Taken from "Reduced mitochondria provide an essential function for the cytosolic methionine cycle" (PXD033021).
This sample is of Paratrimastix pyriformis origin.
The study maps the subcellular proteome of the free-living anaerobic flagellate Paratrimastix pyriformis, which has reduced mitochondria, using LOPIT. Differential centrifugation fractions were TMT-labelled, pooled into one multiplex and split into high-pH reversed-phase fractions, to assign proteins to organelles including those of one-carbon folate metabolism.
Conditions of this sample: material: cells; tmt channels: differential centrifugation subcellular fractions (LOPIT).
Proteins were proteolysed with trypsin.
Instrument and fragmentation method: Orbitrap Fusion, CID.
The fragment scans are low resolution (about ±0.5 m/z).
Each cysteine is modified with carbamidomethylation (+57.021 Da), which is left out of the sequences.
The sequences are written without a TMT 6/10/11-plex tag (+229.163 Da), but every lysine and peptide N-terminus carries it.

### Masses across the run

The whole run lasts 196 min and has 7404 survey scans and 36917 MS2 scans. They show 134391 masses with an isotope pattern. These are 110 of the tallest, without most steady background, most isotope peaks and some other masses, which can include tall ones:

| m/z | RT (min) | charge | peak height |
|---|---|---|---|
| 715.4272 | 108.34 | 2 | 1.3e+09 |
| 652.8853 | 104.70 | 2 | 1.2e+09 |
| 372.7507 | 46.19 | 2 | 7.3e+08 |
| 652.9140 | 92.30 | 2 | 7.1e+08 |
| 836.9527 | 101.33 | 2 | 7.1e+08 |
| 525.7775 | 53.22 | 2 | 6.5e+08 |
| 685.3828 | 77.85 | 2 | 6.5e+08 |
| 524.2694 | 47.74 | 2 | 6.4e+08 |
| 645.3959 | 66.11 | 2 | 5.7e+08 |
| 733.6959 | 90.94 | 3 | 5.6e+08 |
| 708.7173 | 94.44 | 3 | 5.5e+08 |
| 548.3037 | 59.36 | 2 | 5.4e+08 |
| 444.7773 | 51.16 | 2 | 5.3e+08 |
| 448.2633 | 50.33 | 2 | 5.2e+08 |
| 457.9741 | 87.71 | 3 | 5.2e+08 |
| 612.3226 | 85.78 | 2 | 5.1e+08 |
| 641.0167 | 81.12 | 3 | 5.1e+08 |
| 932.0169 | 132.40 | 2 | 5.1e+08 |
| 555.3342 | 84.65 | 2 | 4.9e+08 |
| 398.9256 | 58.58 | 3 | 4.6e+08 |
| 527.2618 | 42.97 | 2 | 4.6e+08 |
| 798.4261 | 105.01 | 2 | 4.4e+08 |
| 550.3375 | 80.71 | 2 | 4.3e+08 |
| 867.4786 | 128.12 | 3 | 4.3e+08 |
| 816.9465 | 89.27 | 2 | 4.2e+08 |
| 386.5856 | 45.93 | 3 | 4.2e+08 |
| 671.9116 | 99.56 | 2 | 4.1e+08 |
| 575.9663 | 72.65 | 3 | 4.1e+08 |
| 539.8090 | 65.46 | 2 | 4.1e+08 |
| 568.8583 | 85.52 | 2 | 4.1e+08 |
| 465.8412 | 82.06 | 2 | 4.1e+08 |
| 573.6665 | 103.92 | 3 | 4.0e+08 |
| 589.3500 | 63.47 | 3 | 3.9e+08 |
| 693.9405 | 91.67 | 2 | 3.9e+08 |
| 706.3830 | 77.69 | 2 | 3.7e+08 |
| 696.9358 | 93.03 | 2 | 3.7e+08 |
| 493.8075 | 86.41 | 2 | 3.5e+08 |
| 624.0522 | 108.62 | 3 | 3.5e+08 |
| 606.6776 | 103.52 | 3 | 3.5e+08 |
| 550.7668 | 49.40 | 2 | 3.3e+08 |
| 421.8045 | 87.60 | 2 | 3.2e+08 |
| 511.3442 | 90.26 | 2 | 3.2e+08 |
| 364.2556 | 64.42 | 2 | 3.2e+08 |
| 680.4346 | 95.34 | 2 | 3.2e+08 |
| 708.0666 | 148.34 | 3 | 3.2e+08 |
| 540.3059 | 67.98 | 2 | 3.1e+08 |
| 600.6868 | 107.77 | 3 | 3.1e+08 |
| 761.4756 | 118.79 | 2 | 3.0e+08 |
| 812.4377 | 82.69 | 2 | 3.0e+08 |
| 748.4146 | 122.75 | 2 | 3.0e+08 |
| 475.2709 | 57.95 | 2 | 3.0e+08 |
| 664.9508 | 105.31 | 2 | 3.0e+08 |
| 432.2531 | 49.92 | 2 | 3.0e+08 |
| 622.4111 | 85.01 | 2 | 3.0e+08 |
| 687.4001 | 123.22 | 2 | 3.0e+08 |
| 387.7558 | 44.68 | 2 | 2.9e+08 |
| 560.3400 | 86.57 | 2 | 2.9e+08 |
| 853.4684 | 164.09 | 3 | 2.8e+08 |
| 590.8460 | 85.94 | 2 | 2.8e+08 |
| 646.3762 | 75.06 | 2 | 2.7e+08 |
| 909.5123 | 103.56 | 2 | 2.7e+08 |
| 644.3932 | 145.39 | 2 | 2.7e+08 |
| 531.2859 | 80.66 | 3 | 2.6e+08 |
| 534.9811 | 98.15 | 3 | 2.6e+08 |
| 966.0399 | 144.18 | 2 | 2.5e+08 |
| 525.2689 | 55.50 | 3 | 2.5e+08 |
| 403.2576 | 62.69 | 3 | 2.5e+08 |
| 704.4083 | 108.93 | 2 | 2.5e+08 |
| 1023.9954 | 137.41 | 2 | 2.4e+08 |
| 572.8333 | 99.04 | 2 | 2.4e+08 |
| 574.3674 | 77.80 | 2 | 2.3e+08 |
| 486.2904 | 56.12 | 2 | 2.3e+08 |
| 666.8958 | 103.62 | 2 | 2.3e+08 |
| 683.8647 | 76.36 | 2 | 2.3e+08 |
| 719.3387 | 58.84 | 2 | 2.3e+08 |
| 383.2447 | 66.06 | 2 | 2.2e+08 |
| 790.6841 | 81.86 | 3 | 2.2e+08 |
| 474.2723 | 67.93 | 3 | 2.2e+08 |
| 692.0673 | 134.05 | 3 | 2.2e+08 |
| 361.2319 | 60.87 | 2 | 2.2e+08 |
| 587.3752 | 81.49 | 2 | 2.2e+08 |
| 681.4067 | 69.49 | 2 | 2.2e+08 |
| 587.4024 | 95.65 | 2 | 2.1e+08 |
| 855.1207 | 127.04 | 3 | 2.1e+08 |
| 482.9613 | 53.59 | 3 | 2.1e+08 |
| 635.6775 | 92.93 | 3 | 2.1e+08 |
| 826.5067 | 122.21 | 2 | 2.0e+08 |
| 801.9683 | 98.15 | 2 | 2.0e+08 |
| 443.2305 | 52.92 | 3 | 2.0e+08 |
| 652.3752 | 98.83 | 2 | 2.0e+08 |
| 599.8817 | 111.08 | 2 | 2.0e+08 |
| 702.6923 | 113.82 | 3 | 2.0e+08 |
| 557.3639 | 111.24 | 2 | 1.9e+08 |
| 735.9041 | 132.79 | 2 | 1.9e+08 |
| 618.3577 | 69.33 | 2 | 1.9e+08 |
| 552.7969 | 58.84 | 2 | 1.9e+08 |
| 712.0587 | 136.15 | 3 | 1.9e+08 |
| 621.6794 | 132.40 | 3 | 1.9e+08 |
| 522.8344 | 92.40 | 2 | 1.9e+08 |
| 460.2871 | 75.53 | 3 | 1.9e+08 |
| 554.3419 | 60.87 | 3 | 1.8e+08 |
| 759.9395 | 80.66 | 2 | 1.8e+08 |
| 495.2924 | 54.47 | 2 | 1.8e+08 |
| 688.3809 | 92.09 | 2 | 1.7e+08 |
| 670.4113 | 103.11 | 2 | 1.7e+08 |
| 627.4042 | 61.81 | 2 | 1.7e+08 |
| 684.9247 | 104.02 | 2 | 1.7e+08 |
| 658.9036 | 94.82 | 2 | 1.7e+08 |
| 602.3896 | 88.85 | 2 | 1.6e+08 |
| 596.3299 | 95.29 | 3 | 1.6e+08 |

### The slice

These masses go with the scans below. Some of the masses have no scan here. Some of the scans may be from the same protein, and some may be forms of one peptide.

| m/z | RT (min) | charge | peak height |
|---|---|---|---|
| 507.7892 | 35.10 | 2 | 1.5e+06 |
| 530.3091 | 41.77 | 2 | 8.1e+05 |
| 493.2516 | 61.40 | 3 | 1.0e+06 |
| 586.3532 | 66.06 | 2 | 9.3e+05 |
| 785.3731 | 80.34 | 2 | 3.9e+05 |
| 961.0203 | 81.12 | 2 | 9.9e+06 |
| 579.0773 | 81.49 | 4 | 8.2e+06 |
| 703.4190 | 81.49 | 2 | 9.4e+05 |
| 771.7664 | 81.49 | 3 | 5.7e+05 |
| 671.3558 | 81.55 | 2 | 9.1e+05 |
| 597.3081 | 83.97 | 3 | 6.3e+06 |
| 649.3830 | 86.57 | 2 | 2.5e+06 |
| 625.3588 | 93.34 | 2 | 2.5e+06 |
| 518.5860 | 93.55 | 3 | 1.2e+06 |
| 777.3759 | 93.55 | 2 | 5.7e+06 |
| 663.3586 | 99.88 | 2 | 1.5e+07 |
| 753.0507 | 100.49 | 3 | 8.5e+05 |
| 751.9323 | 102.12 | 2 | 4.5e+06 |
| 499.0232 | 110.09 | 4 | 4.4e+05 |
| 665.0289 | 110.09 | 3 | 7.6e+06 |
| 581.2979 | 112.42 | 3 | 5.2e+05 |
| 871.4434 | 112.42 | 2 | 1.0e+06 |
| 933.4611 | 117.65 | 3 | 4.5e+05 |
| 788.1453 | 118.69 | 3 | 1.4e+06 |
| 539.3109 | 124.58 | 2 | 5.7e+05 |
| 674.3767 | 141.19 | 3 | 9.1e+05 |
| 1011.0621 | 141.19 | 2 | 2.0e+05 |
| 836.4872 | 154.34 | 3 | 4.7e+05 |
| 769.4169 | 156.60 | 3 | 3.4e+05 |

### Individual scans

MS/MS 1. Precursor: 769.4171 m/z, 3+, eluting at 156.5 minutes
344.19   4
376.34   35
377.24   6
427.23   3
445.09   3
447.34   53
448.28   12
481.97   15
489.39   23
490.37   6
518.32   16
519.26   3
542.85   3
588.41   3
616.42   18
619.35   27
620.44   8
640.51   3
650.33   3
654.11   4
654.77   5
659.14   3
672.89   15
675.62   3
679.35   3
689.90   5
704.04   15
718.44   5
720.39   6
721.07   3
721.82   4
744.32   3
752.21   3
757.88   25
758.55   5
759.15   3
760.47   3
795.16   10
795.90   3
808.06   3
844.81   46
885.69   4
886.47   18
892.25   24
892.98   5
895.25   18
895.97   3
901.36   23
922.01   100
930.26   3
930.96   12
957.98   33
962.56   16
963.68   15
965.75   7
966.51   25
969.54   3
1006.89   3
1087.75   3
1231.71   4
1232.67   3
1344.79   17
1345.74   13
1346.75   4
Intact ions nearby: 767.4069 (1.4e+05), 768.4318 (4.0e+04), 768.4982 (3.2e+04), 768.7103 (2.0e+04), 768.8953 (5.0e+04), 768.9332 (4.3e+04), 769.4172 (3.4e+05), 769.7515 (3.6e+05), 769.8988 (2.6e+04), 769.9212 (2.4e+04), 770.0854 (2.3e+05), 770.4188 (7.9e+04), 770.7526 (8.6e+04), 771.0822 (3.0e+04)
Candidate sequences:
- IFFCTADM(+15.99)LPFVTAAK [high]
Protein: Long chain acyl-CoA synthetase 7 (PAPYR_3530, A0ABQ8UMS4)
Peaks accounted for: 376.34 (y1), 377.24 (y1 isotope), 447.34 (y2), 448.28 (y2 isotope), 481.97 (y7++), 518.32 (y3), 519.26 (y3 isotope), 616.42 (b8++), 619.35 (y4), 620.44 (y4 isotope), 672.89 (b9++), 718.44 (y5), 795.16 (b11++), 844.81 (b12++), 895.25 (b13++), 930.96 (b14++), 962.56 (y7), 969.54 (b6), 1231.71 (b8), 1232.67 (b8 isotope), 1344.79 (b9), 1345.74 (b9 isotope)

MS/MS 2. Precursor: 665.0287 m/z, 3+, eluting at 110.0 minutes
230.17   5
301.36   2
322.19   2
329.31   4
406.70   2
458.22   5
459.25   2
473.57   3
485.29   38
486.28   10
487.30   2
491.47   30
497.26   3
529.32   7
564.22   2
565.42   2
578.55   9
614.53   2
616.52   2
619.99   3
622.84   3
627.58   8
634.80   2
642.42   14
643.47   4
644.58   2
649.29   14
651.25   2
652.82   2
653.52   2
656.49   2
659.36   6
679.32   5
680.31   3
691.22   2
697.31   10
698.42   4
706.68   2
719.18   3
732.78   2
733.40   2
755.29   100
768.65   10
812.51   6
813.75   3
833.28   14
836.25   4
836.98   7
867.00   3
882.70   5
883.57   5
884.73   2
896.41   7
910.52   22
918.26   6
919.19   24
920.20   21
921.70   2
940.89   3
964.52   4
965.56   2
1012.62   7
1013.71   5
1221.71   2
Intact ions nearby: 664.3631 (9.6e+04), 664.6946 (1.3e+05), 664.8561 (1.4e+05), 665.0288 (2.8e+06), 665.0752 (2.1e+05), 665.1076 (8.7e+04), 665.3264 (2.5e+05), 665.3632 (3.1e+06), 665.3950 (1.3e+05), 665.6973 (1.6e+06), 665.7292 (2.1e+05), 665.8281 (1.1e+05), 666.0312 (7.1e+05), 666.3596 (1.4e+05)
Candidate sequences:
- VEAILGAEGARPDYFR [high]
Protein: Pyruvate kinase (PAPYR_2886, A0ABQ8UQU1)
Peaks accounted for: 322.19 (y2), 329.31 (b1), 458.22 (b2), 459.25 (b2 isotope), 485.29 (y3), 486.28 (y3 isotope), 491.47 (y8++), 529.32 (b3), 619.99 (y11++), 642.42 (b4), 643.47 (b4 isotope), 649.29 (b11++), 679.32 (y5-H2O), 697.31 (y5), 698.42 (y5 isotope), 755.29 (b13++), 768.65 (y14++), 812.51 (b6), 833.28 (y15++), 883.57 (b7), 884.73 (b7 isotope), 964.52 (y8-NH3), 965.56 (y8-NH3 isotope), 1012.62 (b8), 1013.71 (b8 isotope)

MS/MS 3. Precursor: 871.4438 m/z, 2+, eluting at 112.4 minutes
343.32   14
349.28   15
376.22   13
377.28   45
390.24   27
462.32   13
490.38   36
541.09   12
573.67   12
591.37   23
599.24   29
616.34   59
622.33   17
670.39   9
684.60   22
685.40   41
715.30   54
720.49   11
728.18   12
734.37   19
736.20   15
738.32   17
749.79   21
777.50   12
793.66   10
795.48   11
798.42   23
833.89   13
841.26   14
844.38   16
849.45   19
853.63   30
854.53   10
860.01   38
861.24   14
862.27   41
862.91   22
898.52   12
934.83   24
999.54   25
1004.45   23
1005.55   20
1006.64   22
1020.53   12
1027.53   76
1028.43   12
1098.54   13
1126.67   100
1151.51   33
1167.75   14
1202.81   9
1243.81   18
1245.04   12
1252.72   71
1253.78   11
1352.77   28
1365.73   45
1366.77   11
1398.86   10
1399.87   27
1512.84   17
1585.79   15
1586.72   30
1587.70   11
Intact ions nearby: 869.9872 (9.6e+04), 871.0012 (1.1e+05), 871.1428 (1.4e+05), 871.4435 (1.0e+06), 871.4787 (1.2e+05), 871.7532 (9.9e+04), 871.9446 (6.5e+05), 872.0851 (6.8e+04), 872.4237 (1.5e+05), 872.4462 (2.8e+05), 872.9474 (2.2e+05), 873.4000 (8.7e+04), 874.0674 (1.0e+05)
Candidate sequences:
- FITFCEVPESQR [high]
Protein: Serine/threonine-protein phosphatase (PAPYR_5703, A0ABQ8UMD8)
Peaks accounted for: 349.28 (a1), 377.28 (b1), 390.24 (y3), 462.32 (a2), 490.38 (b2), 591.37 (b3), 616.34 (y5), 715.30 (y6), 720.49 (b4-H2O), 844.38 (y7), 862.27 (precursor-H2O++), 898.52 (b5), 999.54 (a6), 1004.45 (y8), 1027.53 (b6), 1028.43 (b6 isotope), 1126.67 (b7), 1151.51 (y9), 1252.72 (y10), 1253.78 (y10 isotope), 1352.77 (b9), 1365.73 (y11), 1366.77 (y11 isotope)

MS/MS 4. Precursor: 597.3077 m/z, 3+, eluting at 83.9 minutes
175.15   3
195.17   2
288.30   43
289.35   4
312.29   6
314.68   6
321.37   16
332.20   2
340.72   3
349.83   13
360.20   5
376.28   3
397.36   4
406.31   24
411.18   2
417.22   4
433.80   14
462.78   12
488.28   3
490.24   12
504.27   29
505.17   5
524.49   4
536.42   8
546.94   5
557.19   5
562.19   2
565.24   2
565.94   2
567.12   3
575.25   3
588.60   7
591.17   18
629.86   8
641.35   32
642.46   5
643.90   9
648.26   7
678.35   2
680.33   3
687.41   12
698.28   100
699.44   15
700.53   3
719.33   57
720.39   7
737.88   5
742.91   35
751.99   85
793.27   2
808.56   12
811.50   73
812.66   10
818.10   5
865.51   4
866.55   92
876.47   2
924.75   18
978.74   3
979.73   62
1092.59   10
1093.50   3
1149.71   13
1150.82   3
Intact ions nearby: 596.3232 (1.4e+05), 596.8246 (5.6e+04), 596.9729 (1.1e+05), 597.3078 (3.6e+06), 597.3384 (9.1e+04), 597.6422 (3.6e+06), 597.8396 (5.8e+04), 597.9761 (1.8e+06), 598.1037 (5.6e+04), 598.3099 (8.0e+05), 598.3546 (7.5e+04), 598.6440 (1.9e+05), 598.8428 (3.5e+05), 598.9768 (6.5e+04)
Candidate sequences:
- EECAFIIGHSEIR [high]
Protein: Long chain acyl-CoA synthetase 7 (PAPYR_3530, A0ABQ8UMS4)
Peaks accounted for: 175.15 (y1), 288.30 (y2), 321.37 (y5++), 349.83 (y6++), 406.31 (y7++), 417.22 (y3), 433.80 (b5++), 462.78 (y8++), 488.28 (b2), 490.24 (b6++), 504.27 (y4), 505.17 (y4 isotope), 536.42 (y9++), 546.94 (b7++), 641.35 (y5), 642.46 (y5 isotope), 643.90 (b9++), 648.26 (b3), 687.41 (b10++), 698.28 (y6), 699.44 (y6 isotope), 719.33 (b4), 720.39 (b4 isotope), 742.91 (b11-H2O++), 751.99 (b11++), 808.56 (b12++), 811.50 (y7), 812.66 (y7 isotope), 866.55 (b5), 924.75 (y8), 979.73 (b6), 1092.59 (b7), 1093.50 (b7 isotope), 1149.71 (b8), 1150.82 (b8 isotope)

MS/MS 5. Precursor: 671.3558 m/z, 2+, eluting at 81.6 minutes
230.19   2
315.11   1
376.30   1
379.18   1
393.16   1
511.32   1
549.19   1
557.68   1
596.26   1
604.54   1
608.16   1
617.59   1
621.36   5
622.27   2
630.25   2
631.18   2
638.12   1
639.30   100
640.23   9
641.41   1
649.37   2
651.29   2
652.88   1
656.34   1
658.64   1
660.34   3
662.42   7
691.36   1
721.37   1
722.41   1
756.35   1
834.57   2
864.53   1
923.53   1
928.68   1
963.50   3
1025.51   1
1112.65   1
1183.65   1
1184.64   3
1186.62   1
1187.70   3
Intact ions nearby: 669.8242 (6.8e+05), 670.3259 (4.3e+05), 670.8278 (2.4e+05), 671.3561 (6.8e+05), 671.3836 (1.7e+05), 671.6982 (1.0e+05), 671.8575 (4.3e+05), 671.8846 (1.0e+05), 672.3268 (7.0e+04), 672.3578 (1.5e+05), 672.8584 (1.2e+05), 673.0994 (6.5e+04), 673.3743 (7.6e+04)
Candidate sequences:
- YSQLLEM(+15.99)GR [fairly high]
Protein: Long chain acyl-CoA synthetase 7 (PAPYR_3530, A0ABQ8UMS4)
Peaks accounted for: 621.36 (y5), 622.27 (y5 isotope), 662.42 (precursor-H2O++), 963.50 (b6)

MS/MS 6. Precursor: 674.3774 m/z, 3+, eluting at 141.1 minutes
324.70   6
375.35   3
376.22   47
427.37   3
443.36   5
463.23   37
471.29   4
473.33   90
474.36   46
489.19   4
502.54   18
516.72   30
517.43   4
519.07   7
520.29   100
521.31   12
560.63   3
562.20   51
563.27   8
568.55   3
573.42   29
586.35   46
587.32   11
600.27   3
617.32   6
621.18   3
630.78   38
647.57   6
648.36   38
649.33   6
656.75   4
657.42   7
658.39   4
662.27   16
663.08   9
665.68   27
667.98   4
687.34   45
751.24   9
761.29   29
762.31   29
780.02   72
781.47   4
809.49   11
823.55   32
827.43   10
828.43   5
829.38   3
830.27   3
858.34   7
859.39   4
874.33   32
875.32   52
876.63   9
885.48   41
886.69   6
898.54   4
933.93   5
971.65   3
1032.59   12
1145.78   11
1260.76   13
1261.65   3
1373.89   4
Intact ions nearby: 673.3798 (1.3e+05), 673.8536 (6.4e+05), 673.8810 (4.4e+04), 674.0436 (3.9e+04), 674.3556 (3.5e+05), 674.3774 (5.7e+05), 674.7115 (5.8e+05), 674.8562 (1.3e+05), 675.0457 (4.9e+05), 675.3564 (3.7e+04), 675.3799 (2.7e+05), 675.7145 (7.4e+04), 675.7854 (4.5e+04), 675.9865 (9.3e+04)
Candidate sequences:
- CGDIPIFLDLQGSK [high]
Protein: Pyruvate kinase (PAPYR_2886, A0ABQ8UQU1)
Peaks accounted for: 324.70 (y4++), 376.22 (y1), 463.23 (y2), 516.72 (b7++), 520.29 (y3), 521.31 (y3 isotope), 562.20 (b3), 563.27 (b3 isotope), 573.42 (b8++), 630.78 (b9++), 648.36 (y4), 649.33 (y4 isotope), 687.34 (b10++), 751.24 (b11++), 761.29 (y5), 780.02 (b12++), 823.55 (b13++), 876.63 (y6), 885.48 (b6), 1032.59 (b7), 1145.78 (b8), 1260.76 (b9), 1261.65 (b9 isotope)

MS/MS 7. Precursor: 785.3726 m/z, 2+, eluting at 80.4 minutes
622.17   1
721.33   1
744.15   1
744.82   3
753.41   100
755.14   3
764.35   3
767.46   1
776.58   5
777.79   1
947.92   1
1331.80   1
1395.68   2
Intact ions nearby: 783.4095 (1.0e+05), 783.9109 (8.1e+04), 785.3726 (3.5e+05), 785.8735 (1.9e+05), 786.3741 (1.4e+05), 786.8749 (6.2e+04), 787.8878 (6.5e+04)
Candidate sequences:
- NMM(+15.99)AASAMLNDR [low]
- NM(+15.99)MAASAMLNDR [low]
The fragments leave the site open.
Protein: Long chain acyl-CoA synthetase 7 (PAPYR_3530, A0ABQ8UMS4)
Peaks accounted for (top candidate): 764.35 (b5), 776.58 (precursor-H2O++), 1395.68 (b11)

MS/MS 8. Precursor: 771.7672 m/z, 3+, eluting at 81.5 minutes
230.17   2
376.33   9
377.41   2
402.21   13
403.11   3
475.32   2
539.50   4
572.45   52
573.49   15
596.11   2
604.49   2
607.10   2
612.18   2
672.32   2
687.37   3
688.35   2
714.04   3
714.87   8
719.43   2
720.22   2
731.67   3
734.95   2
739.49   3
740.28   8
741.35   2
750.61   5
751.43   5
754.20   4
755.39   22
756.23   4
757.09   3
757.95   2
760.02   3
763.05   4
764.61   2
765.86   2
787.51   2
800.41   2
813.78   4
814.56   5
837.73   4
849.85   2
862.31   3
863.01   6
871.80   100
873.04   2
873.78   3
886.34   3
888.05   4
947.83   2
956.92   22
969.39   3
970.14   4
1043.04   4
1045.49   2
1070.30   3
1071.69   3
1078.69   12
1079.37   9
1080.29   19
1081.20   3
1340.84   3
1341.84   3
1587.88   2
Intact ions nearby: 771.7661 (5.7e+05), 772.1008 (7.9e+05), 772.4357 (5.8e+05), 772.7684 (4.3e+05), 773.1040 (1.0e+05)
Candidate sequences:
- GDHTFVGYYKDPVK [high]
Protein: Long chain acyl-CoA synthetase 7 (PAPYR_3530, A0ABQ8UMS4)
Peaks accounted for: 376.33 (y1), 377.41 (y1 isotope), 402.21 (b2), 403.11 (b2 isotope), 539.50 (b3), 572.45 (y3), 573.49 (y3 isotope), 604.49 (y6++), 687.37 (y4), 755.39 (y9-H2O++ or y9-NH3++), 787.51 (b5), 837.73 (y10++), 871.80 (b11++), 886.34 (b6), 888.05 (y11++), 956.92 (y12++), 1078.69 (a8)

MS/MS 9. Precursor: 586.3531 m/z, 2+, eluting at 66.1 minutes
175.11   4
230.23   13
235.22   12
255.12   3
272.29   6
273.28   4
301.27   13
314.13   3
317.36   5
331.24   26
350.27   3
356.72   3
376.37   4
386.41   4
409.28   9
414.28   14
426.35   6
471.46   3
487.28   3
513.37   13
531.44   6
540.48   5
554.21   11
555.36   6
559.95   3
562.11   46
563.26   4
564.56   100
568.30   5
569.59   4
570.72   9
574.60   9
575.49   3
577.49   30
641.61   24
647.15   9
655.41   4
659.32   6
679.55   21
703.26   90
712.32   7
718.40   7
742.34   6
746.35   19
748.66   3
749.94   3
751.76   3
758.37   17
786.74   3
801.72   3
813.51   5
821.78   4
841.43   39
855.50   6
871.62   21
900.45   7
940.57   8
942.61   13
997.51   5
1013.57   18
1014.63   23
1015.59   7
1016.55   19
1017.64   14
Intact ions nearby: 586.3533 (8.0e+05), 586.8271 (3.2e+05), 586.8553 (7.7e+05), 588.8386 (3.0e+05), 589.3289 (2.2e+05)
Candidate sequences:
- AIVQAEVGR [high]
Protein: TmcB/TmcC TPR repeats domain-containing protein (PAPYR_5647, A0ABQ8UHF3)
Peaks accounted for: 175.11 (y1), 301.27 (b1), 314.13 (y3-NH3), 331.24 (y3), 386.41 (a2), 414.28 (b2), 513.37 (b3), 531.44 (y5), 577.49 (precursor-H2O++), 641.61 (b4), 659.32 (y6), 758.37 (y7), 813.51 (a6), 841.43 (b6), 871.62 (y8), 940.57 (b7), 997.51 (b8)

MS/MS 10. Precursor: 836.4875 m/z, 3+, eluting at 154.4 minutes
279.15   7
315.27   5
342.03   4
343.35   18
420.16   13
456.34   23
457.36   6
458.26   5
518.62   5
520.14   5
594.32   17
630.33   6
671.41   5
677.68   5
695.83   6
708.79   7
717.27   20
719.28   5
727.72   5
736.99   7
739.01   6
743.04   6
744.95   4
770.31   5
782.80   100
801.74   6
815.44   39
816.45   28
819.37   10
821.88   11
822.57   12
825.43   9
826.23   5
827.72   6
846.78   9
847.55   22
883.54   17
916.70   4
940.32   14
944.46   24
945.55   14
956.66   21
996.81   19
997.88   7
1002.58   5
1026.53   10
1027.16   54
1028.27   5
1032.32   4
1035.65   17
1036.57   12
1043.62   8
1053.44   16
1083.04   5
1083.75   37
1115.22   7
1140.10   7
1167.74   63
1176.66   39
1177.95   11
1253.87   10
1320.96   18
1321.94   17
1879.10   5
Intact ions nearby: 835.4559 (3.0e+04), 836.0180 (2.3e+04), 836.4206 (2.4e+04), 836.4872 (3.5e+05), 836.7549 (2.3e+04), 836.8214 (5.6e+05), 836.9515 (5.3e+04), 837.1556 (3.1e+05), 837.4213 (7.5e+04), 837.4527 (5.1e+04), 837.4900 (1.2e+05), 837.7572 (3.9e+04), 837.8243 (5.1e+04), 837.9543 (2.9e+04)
Candidate sequences:
- LLPFDESRPSTPPVLLILDR [high]
Protein: Vacuolar protein sorting 45A (PAPYR_2712, A0ABQ8UT32)
Peaks accounted for: 343.35 (b1), 456.34 (b2), 457.36 (b2 isotope), 518.62 (y9++), 594.32 (b8++), 736.99 (b11++), 739.01 (y13++), 782.80 (y14++), 815.44 (b5), 825.43 (b13-NH3++ or b13-H2O++), 846.78 (y15++), 883.54 (b14++), 940.32 (b15++), 944.46 (b6), 945.55 (b6 isotope), 996.81 (b16++), 1026.53 (y18++), 1035.65 (y9), 1036.57 (y9 isotope), 1053.44 (b17++), 1083.04 (y19++), 1320.96 (y12), 1321.94 (y12 isotope), 1879.10 (b15)

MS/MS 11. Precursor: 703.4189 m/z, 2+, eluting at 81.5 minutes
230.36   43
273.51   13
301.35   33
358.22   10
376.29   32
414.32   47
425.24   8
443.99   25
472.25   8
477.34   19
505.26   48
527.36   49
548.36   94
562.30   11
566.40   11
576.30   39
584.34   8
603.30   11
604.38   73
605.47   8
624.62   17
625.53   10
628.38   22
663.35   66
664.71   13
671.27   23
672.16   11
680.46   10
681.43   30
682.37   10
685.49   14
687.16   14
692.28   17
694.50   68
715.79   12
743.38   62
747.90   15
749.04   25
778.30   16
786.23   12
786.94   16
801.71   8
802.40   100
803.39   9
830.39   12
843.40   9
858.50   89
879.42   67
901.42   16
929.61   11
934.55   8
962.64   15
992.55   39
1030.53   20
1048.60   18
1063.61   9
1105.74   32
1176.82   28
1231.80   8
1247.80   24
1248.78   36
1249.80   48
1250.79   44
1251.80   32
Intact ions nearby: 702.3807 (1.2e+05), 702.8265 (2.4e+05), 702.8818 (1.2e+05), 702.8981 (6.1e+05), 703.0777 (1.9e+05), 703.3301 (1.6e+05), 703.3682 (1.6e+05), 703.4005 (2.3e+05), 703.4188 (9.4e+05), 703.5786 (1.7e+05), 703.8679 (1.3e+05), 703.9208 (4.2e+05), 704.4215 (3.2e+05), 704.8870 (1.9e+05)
Candidate sequences:
- ALITDDATK [high]
Protein: Vacuolar protein sorting 45A (PAPYR_2712, A0ABQ8UT32)
Peaks accounted for: 301.35 (b1), 358.22 (y1-H2O), 376.29 (y1), 414.32 (b2), 477.34 (y2), 527.36 (b3), 548.36 (y3), 628.38 (b4), 663.35 (y4), 694.50 (precursor-H2O++), 743.38 (b5), 778.30 (y5), 858.50 (b6), 879.42 (y6), 929.61 (b7), 992.55 (y7), 1030.53 (b8), 1105.74 (y8)

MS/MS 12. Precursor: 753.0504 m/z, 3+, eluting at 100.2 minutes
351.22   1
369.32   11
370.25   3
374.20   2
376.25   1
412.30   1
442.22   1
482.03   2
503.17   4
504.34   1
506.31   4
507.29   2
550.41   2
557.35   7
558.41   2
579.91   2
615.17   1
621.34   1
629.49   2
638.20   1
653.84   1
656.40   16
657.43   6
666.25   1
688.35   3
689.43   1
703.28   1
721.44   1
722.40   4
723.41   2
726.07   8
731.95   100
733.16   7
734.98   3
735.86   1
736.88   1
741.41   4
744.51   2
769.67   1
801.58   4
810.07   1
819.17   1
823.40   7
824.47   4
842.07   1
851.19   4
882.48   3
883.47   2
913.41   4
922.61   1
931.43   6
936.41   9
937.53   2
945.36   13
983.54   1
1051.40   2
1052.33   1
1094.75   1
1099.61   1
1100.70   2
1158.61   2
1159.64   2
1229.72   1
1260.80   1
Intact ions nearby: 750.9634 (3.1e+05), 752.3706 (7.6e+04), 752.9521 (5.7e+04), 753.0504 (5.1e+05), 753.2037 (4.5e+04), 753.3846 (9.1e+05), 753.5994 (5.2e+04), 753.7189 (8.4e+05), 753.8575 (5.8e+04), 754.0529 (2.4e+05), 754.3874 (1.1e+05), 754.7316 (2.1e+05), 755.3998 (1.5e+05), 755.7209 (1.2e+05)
Candidate sequences:
- LVDVPEM(+15.99)EYLTTDHPPR [high]
Protein: Long chain acyl-CoA synthetase 7 (PAPYR_3530, A0ABQ8UMS4)
Peaks accounted for: 369.32 (y3), 370.25 (y3 isotope), 506.31 (y4), 550.41 (y9++), 557.35 (b3), 558.41 (b3 isotope), 656.40 (b4), 657.43 (b4 isotope), 688.35 (y11++), 722.40 (y6), 723.41 (y6 isotope), 801.58 (y13++), 823.40 (y7), 824.47 (y7 isotope), 851.19 (y14++), 882.48 (b6), 883.47 (b6 isotope), 936.41 (y8), 937.53 (y8 isotope), 945.36 (b14++), 1158.61 (b8)

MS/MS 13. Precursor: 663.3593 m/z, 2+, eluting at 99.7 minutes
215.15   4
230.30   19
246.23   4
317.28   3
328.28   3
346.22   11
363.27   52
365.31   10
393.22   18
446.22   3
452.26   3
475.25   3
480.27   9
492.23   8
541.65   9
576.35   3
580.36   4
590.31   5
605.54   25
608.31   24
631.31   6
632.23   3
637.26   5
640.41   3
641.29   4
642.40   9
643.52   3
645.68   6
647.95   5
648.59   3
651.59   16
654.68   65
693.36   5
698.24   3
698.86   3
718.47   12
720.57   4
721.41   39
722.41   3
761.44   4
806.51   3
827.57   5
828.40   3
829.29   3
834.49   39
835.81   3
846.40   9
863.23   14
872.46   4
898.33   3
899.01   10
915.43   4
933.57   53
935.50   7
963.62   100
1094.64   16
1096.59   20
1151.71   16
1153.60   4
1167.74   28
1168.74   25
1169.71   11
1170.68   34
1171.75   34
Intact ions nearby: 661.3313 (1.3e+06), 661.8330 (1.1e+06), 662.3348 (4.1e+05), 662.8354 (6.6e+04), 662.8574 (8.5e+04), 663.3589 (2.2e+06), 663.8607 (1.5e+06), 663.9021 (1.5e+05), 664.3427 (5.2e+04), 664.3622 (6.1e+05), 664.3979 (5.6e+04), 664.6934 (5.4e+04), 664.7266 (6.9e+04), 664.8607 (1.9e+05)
Candidate sequences:
- YSQLLEMGR [high]
Protein: Long chain acyl-CoA synthetase 7 (PAPYR_3530, A0ABQ8UMS4)
Peaks accounted for: 215.15 (y2-NH3), 346.22 (y3-NH3), 363.27 (y3), 365.31 (a1), 393.22 (b1), 452.26 (a2), 475.25 (y4-NH3), 480.27 (b2), 492.23 (y4), 580.36 (a3), 590.31 (b3-H2O), 605.54 (y5), 608.31 (b3), 654.68 (precursor-H2O++), 718.47 (y6), 721.41 (b4), 722.41 (b4 isotope), 834.49 (b5), 846.40 (y7), 915.43 (y8-H2O), 933.57 (y8), 963.62 (b6), 1094.64 (b7), 1151.71 (b8)

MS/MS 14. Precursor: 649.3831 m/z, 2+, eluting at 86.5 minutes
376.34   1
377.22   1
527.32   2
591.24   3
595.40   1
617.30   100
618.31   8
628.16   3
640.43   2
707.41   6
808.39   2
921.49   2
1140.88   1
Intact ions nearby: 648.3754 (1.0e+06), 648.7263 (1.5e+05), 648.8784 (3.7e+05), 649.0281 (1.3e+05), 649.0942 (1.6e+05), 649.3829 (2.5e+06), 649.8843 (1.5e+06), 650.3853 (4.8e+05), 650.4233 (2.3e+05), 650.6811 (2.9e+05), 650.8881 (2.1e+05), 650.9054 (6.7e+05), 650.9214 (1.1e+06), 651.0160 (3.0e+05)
Candidate sequences:
- M(+15.99)LTPSFK [fairly high]
Protein: Long chain acyl-CoA synthetase 7 (PAPYR_3530, A0ABQ8UMS4)
Peaks accounted for: 376.34 (y1), 591.24 (b3), 640.43 (precursor-H2O++), 707.41 (y4)

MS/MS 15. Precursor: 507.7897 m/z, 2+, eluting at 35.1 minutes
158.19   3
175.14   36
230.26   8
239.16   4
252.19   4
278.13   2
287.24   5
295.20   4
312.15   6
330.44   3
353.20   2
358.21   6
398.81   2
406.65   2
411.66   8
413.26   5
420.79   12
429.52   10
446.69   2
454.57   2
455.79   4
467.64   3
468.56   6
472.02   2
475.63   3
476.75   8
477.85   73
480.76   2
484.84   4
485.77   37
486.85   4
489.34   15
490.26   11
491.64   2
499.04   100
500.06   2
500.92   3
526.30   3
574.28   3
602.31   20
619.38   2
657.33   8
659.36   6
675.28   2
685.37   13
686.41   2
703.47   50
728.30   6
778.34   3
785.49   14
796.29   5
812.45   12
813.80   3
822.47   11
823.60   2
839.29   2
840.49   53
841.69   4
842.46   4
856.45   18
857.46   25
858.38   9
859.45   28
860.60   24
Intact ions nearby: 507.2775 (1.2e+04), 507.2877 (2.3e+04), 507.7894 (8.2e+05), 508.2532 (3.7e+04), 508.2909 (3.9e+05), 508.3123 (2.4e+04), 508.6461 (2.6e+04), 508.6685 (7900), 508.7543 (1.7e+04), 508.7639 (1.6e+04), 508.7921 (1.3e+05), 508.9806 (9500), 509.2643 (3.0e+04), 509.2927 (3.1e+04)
Candidate sequences:
- GAMITHR [low]
- GAMLTHR [low]
These differ only by I and L, which have the same mass.
Protein: Long chain acyl-CoA synthetase 7 (PAPYR_3530, A0ABQ8UMS4)
Peaks accounted for (top candidate): 158.19 (y1-NH3), 175.14 (y1), 287.24 (b1), 295.20 (y2-NH3), 312.15 (y2), 358.21 (b2), 413.26 (y3), 420.79 (b6++), 489.34 (b3), 499.04 (precursor-H2O++), 526.30 (y4), 602.31 (b4), 657.33 (y5), 685.37 (b5-H2O), 686.41 (b5-H2O isotope), 703.47 (b5), 812.45 (a6), 822.47 (b6-H2O), 823.60 (b6-H2O isotope), 840.49 (b6)

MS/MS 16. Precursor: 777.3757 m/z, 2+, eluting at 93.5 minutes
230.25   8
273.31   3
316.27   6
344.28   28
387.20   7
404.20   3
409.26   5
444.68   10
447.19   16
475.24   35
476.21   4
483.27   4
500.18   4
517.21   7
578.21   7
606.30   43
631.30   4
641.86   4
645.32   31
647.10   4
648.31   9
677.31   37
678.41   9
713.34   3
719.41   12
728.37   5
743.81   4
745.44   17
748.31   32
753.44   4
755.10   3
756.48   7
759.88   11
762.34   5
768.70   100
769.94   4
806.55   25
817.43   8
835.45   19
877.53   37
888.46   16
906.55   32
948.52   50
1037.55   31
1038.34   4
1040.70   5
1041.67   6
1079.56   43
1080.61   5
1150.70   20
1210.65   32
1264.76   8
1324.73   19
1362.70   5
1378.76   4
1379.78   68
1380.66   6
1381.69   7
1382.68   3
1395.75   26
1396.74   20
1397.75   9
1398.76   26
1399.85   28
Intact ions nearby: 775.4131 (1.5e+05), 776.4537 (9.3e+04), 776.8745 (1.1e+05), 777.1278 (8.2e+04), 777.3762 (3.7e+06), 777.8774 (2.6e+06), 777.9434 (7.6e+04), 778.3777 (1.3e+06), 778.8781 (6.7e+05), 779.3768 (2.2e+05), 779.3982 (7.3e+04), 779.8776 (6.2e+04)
Candidate sequences:
- NMMAASAMLNDR [high]
Protein: Long chain acyl-CoA synthetase 7 (PAPYR_3530, A0ABQ8UMS4)
Peaks accounted for: 273.31 (y2-NH3), 316.27 (a1), 344.28 (b1), 387.20 (y3-NH3), 404.20 (y3), 447.19 (a2), 475.24 (b2), 476.21 (b2 isotope), 517.21 (y4), 606.30 (b3), 631.30 (y5-NH3), 648.31 (y5), 677.31 (b4), 678.41 (b4 isotope), 719.41 (y6), 748.31 (b5), 768.70 (precursor-H2O++), 806.55 (y7), 817.43 (b6-H2O), 835.45 (b6), 877.53 (y8), 888.46 (b7-H2O), 906.55 (b7), 948.52 (y9), 1037.55 (b8), 1079.56 (y10), 1080.61 (y10 isotope), 1150.70 (b9), 1210.65 (y11), 1264.76 (b10), 1362.70 (b11-NH3), 1379.78 (b11), 1380.66 (b11 isotope)

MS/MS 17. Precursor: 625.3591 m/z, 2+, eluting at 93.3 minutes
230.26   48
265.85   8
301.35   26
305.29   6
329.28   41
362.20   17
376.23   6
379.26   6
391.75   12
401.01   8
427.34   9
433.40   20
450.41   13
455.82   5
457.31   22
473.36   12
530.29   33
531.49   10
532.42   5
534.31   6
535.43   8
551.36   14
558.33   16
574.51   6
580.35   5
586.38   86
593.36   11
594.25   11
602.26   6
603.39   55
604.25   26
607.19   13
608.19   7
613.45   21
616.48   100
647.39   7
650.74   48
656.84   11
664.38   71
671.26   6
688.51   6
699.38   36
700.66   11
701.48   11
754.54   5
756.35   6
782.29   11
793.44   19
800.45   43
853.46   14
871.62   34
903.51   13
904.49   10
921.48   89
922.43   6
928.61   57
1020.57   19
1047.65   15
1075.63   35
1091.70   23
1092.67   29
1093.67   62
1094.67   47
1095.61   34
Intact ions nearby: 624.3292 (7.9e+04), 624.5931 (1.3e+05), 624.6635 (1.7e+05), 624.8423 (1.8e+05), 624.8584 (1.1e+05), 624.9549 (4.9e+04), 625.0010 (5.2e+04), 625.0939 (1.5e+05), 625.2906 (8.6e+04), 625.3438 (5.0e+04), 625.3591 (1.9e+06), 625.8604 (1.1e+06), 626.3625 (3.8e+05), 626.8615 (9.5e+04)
Candidate sequences:
- VQELTAGFR [high]
Protein: Uncharacterized protein (PAPYR_10519, A0ABQ8U5S0)
Peaks accounted for: 301.35 (a1), 305.29 (y2-NH3), 329.28 (b1), 362.20 (y3-NH3), 379.26 (y3), 450.41 (y4), 457.31 (b2), 534.31 (y5-NH3), 551.36 (y5), 558.33 (a3), 586.38 (b3), 616.48 (precursor-H2O++), 647.39 (y6-NH3), 664.38 (y6), 699.38 (b4), 793.44 (y7), 800.45 (b5), 853.46 (b6-H2O), 871.62 (b6), 903.51 (y8-H2O), 921.48 (y8), 922.43 (y8 isotope), 928.61 (b7), 1047.65 (a8), 1075.63 (b8)

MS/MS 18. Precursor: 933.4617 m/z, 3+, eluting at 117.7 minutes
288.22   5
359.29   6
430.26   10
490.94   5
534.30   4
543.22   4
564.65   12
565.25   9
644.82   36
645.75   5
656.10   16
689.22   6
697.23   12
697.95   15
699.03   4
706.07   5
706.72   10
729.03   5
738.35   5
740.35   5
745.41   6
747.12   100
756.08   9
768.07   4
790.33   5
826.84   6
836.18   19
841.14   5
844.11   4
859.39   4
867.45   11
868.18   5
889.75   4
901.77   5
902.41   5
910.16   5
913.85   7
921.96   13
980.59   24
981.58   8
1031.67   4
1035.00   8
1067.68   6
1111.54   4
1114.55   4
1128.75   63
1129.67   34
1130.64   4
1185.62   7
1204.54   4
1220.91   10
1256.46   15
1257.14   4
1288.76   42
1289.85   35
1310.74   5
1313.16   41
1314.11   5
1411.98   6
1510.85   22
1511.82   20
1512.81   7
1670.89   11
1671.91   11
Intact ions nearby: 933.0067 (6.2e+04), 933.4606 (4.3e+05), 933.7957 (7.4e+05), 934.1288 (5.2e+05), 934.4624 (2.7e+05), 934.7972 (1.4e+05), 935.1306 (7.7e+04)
Candidate sequences:
- GYTGCVLSNETVCPSTDNALAAIR [high]
Protein: Pyruvate kinase (PAPYR_2886, A0ABQ8UQU1)
Peaks accounted for: 288.22 (y2), 359.29 (y3), 430.26 (y4), 565.25 (y11++), 644.82 (y12++), 656.10 (b10++), 706.72 (b11++), 747.12 (b12-H2O++), 756.08 (b12++), 836.18 (b13++), 867.45 (b6), 910.16 (y17++), 980.59 (b7), 981.58 (b7 isotope), 1031.67 (y10), 1067.68 (b8), 1128.75 (y11 or b19++), 1220.91 (b21++), 1256.46 (b22++ or y23++), 1288.76 (y12), 1289.85 (y12 isotope), 1310.74 (b10), 1510.85 (b12), 1511.82 (b12 isotope), 1670.89 (b13), 1671.91 (b13 isotope)

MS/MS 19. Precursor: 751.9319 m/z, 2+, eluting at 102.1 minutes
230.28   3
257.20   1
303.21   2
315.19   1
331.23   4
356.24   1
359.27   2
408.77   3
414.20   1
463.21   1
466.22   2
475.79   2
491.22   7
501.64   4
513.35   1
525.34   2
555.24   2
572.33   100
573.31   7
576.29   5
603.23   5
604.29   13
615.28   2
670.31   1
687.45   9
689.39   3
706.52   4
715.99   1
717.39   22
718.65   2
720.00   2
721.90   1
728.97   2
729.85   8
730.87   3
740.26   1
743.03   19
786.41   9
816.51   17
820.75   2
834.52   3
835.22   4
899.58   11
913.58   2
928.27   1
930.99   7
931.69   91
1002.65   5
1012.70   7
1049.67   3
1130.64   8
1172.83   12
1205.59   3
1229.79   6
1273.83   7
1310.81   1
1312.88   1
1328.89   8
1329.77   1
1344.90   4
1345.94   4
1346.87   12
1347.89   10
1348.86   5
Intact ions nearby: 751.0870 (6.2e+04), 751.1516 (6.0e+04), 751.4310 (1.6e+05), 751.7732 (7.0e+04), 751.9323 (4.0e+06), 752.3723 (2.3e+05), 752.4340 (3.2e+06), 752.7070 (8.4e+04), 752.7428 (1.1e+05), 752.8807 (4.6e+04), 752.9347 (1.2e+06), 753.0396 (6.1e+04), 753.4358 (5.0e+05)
Candidate sequences:
- TCLLVDAQVVR [high]
Protein: Pyruvate kinase (PAPYR_2886, A0ABQ8UQU1)
Peaks accounted for: 331.23 (b1), 491.22 (b2), 572.33 (y5), 573.31 (y5 isotope), 576.29 (a3), 604.29 (b3), 687.45 (y6), 689.39 (a4), 717.39 (b4), 743.03 (precursor-H2O++), 786.41 (y7), 816.51 (b5), 899.58 (y8), 931.69 (b6), 1002.65 (b7), 1012.70 (y9), 1130.64 (b8), 1172.83 (y10), 1229.79 (b9), 1328.89 (b10), 1329.77 (b10 isotope)

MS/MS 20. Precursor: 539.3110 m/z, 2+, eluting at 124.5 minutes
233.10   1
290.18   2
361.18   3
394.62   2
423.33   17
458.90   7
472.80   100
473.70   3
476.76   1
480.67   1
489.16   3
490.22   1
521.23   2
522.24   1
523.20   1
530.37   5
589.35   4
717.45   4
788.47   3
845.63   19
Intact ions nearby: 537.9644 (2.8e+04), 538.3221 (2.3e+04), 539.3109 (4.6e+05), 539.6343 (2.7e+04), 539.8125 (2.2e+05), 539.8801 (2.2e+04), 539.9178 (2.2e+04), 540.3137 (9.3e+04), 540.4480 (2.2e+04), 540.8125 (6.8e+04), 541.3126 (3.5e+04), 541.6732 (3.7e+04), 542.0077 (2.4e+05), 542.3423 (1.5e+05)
Candidate sequences:
- FLVQAGVD [high]
Protein: TmcB/TmcC TPR repeats domain-containing protein (PAPYR_5647, A0ABQ8UHF3)
Peaks accounted for: 233.10 (y2), 290.18 (y3), 361.18 (y4), 489.16 (y5), 530.37 (precursor-H2O++), 589.35 (b3), 717.45 (b4), 788.47 (b5), 845.63 (b6)

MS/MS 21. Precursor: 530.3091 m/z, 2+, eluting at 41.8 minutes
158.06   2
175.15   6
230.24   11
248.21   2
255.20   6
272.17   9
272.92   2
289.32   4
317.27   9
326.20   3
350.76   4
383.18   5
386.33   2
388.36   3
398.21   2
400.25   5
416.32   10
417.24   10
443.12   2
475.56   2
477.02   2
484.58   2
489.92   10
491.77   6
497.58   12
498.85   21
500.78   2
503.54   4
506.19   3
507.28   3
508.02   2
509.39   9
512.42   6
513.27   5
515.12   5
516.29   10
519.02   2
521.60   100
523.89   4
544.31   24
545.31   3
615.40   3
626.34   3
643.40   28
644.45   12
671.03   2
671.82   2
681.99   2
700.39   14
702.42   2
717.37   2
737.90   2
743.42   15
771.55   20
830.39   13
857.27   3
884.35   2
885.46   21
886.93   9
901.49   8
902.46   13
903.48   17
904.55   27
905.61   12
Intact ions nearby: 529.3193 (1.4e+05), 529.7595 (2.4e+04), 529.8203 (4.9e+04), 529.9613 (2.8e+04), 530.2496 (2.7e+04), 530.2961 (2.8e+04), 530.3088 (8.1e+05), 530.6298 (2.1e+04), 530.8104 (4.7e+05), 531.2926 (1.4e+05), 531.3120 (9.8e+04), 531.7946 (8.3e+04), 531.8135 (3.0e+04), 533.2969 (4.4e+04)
Candidate sequences:
- SVQVGANR [high]
Protein: Uncharacterized protein (PAPYR_10519, A0ABQ8U5S0)
Peaks accounted for: 175.15 (y1), 272.17 (y2-NH3), 317.27 (b1), 388.36 (a2), 400.25 (y4-NH3), 416.32 (b2), 417.24 (y4), 516.29 (y5 or a3), 521.60 (precursor-H2O++), 544.31 (b3), 545.31 (b3 isotope), 615.40 (a4), 643.40 (b4), 700.39 (b5), 743.42 (y7), 771.55 (b6), 885.46 (b7)

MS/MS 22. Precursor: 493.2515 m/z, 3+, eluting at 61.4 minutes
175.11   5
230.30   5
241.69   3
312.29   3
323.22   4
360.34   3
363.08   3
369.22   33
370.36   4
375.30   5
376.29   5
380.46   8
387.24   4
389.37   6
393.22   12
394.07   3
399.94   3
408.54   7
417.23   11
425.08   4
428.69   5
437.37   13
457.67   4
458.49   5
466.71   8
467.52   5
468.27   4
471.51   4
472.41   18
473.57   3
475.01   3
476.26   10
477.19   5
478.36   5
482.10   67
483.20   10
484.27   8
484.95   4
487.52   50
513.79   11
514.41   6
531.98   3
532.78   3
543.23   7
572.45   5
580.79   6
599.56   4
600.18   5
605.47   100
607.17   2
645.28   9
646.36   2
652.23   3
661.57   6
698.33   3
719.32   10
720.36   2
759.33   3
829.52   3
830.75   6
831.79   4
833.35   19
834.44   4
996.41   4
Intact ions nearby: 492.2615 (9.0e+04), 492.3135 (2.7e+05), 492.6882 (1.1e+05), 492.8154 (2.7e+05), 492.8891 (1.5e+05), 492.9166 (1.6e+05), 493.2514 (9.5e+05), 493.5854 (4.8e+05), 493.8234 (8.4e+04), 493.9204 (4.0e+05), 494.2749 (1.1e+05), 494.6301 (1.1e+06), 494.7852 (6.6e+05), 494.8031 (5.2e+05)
Candidate sequences:
- YPN(+0.98)NNYLGHR [fairly high]
Protein: Long chain acyl-CoA synthetase 7 (PAPYR_3530, A0ABQ8UMS4)
Peaks accounted for: 175.11 (y1), 312.29 (y2), 323.22 (y5++), 369.22 (y3), 370.36 (y3 isotope), 380.46 (y6++), 393.22 (b1), 394.07 (b1 isotope), 417.23 (b5++), 437.37 (y7++), 482.10 (y4), 483.20 (y4 isotope), 487.52 (precursor-H2O+++), 543.23 (y9++), 605.47 (b3), 645.28 (y5), 646.36 (y5 isotope), 719.32 (b4), 720.36 (b4 isotope), 759.33 (y6), 833.35 (b5), 834.44 (b5 isotope), 996.41 (b6)

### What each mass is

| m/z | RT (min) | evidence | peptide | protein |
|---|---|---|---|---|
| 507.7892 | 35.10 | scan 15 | GAMITHR (I or L uncertain) | Long chain acyl-CoA synthetase 7 (A0ABQ8UMS4) |
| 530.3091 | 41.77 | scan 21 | SVQVGANR | Uncharacterized protein (A0ABQ8U5S0) |
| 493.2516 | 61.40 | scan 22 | YPN(+0.98)NNYLGHR | Long chain acyl-CoA synthetase 7 (A0ABQ8UMS4) |
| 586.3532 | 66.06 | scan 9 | AIVQAEVGR | TmcB/TmcC TPR repeats domain-containing protein (A0ABQ8UHF3) |
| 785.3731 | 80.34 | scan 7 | NMM(+15.99)AASAMLNDR (site uncertain) | Long chain acyl-CoA synthetase 7 (A0ABQ8UMS4) |
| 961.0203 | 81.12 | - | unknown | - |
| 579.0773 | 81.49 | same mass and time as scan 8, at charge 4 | GDHTFVGYYKDPVK | Long chain acyl-CoA synthetase 7 (A0ABQ8UMS4) |
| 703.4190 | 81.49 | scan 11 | ALITDDATK | Vacuolar protein sorting 45A (A0ABQ8UT32) |
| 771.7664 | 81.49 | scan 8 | GDHTFVGYYKDPVK | Long chain acyl-CoA synthetase 7 (A0ABQ8UMS4) |
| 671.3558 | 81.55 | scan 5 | YSQLLEM(+15.99)GR | Long chain acyl-CoA synthetase 7 (A0ABQ8UMS4) |
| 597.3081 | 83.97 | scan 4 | EECAFIIGHSEIR | Long chain acyl-CoA synthetase 7 (A0ABQ8UMS4) |
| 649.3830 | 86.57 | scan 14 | M(+15.99)LTPSFK | Long chain acyl-CoA synthetase 7 (A0ABQ8UMS4) |
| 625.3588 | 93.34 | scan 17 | VQELTAGFR | Uncharacterized protein (A0ABQ8U5S0) |
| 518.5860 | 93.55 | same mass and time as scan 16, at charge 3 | NMMAASAMLNDR | Long chain acyl-CoA synthetase 7 (A0ABQ8UMS4) |
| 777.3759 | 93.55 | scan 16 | NMMAASAMLNDR | Long chain acyl-CoA synthetase 7 (A0ABQ8UMS4) |
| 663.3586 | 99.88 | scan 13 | YSQLLEMGR | Long chain acyl-CoA synthetase 7 (A0ABQ8UMS4) |
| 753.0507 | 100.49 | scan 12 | LVDVPEM(+15.99)EYLTTDHPPR | Long chain acyl-CoA synthetase 7 (A0ABQ8UMS4) |
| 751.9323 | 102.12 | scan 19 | TCLLVDAQVVR | Pyruvate kinase (A0ABQ8UQU1) |
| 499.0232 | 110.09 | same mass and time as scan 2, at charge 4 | VEAILGAEGARPDYFR | Pyruvate kinase (A0ABQ8UQU1) |
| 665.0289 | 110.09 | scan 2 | VEAILGAEGARPDYFR | Pyruvate kinase (A0ABQ8UQU1) |
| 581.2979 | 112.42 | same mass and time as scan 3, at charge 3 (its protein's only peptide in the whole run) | FITFCEVPESQR | Serine/threonine-protein phosphatase (A0ABQ8UMD8) (rests on one peptide) |
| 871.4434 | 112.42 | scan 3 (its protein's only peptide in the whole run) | FITFCEVPESQR | Serine/threonine-protein phosphatase (A0ABQ8UMD8) (rests on one peptide) |
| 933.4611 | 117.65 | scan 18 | GYTGCVLSNETVCPSTDNALAAIR | Pyruvate kinase (A0ABQ8UQU1) |
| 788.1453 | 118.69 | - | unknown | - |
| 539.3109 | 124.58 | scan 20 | FLVQAGVD | TmcB/TmcC TPR repeats domain-containing protein (A0ABQ8UHF3) |
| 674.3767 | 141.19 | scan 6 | CGDIPIFLDLQGSK | Pyruvate kinase (A0ABQ8UQU1) |
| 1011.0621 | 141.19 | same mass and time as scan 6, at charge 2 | CGDIPIFLDLQGSK | Pyruvate kinase (A0ABQ8UQU1) |
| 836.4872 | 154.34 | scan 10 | LLPFDESRPSTPPVLLILDR | Vacuolar protein sorting 45A (A0ABQ8UT32) |
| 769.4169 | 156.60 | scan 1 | IFFCTADM(+15.99)LPFVTAAK | Long chain acyl-CoA synthetase 7 (A0ABQ8UMS4) |

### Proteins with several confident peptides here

- Scans 1, 4, 5, 7, 8, 12, 13, 14, 15, 16 and 22: 9 peptides of Long chain acyl-CoA synthetase 7 (PAPYR_3530, A0ABQ8UMS4). These scans cover residues 55-64, 139-167, 197-205, 234-252, 482-498, 505-518 and 691-697 of its 1766 residues.
- Scans 2, 6, 18 and 19: 4 peptides of Pyruvate kinase (PAPYR_2886, A0ABQ8UQU1). These scans cover residues 18-33, 55-68, 97-107 and 309-332 of its 368 residues.
- Scans 9 and 20: 2 peptides of TmcB/TmcC TPR repeats domain-containing protein (PAPYR_5647, A0ABQ8UHF3). These scans cover residues 1245-1253 and 2251-2258 of its 2258 residues.
- Scans 10 and 11: 2 peptides of Vacuolar protein sorting 45A (PAPYR_2712, A0ABQ8UT32). These scans cover residues 489-497 and 750-769 of its 991 residues.
- Scans 17 and 21: 2 peptides of Uncharacterized protein (PAPYR_10519, A0ABQ8U5S0). These scans cover residues 532-540 and 613-620 of its 740 residues.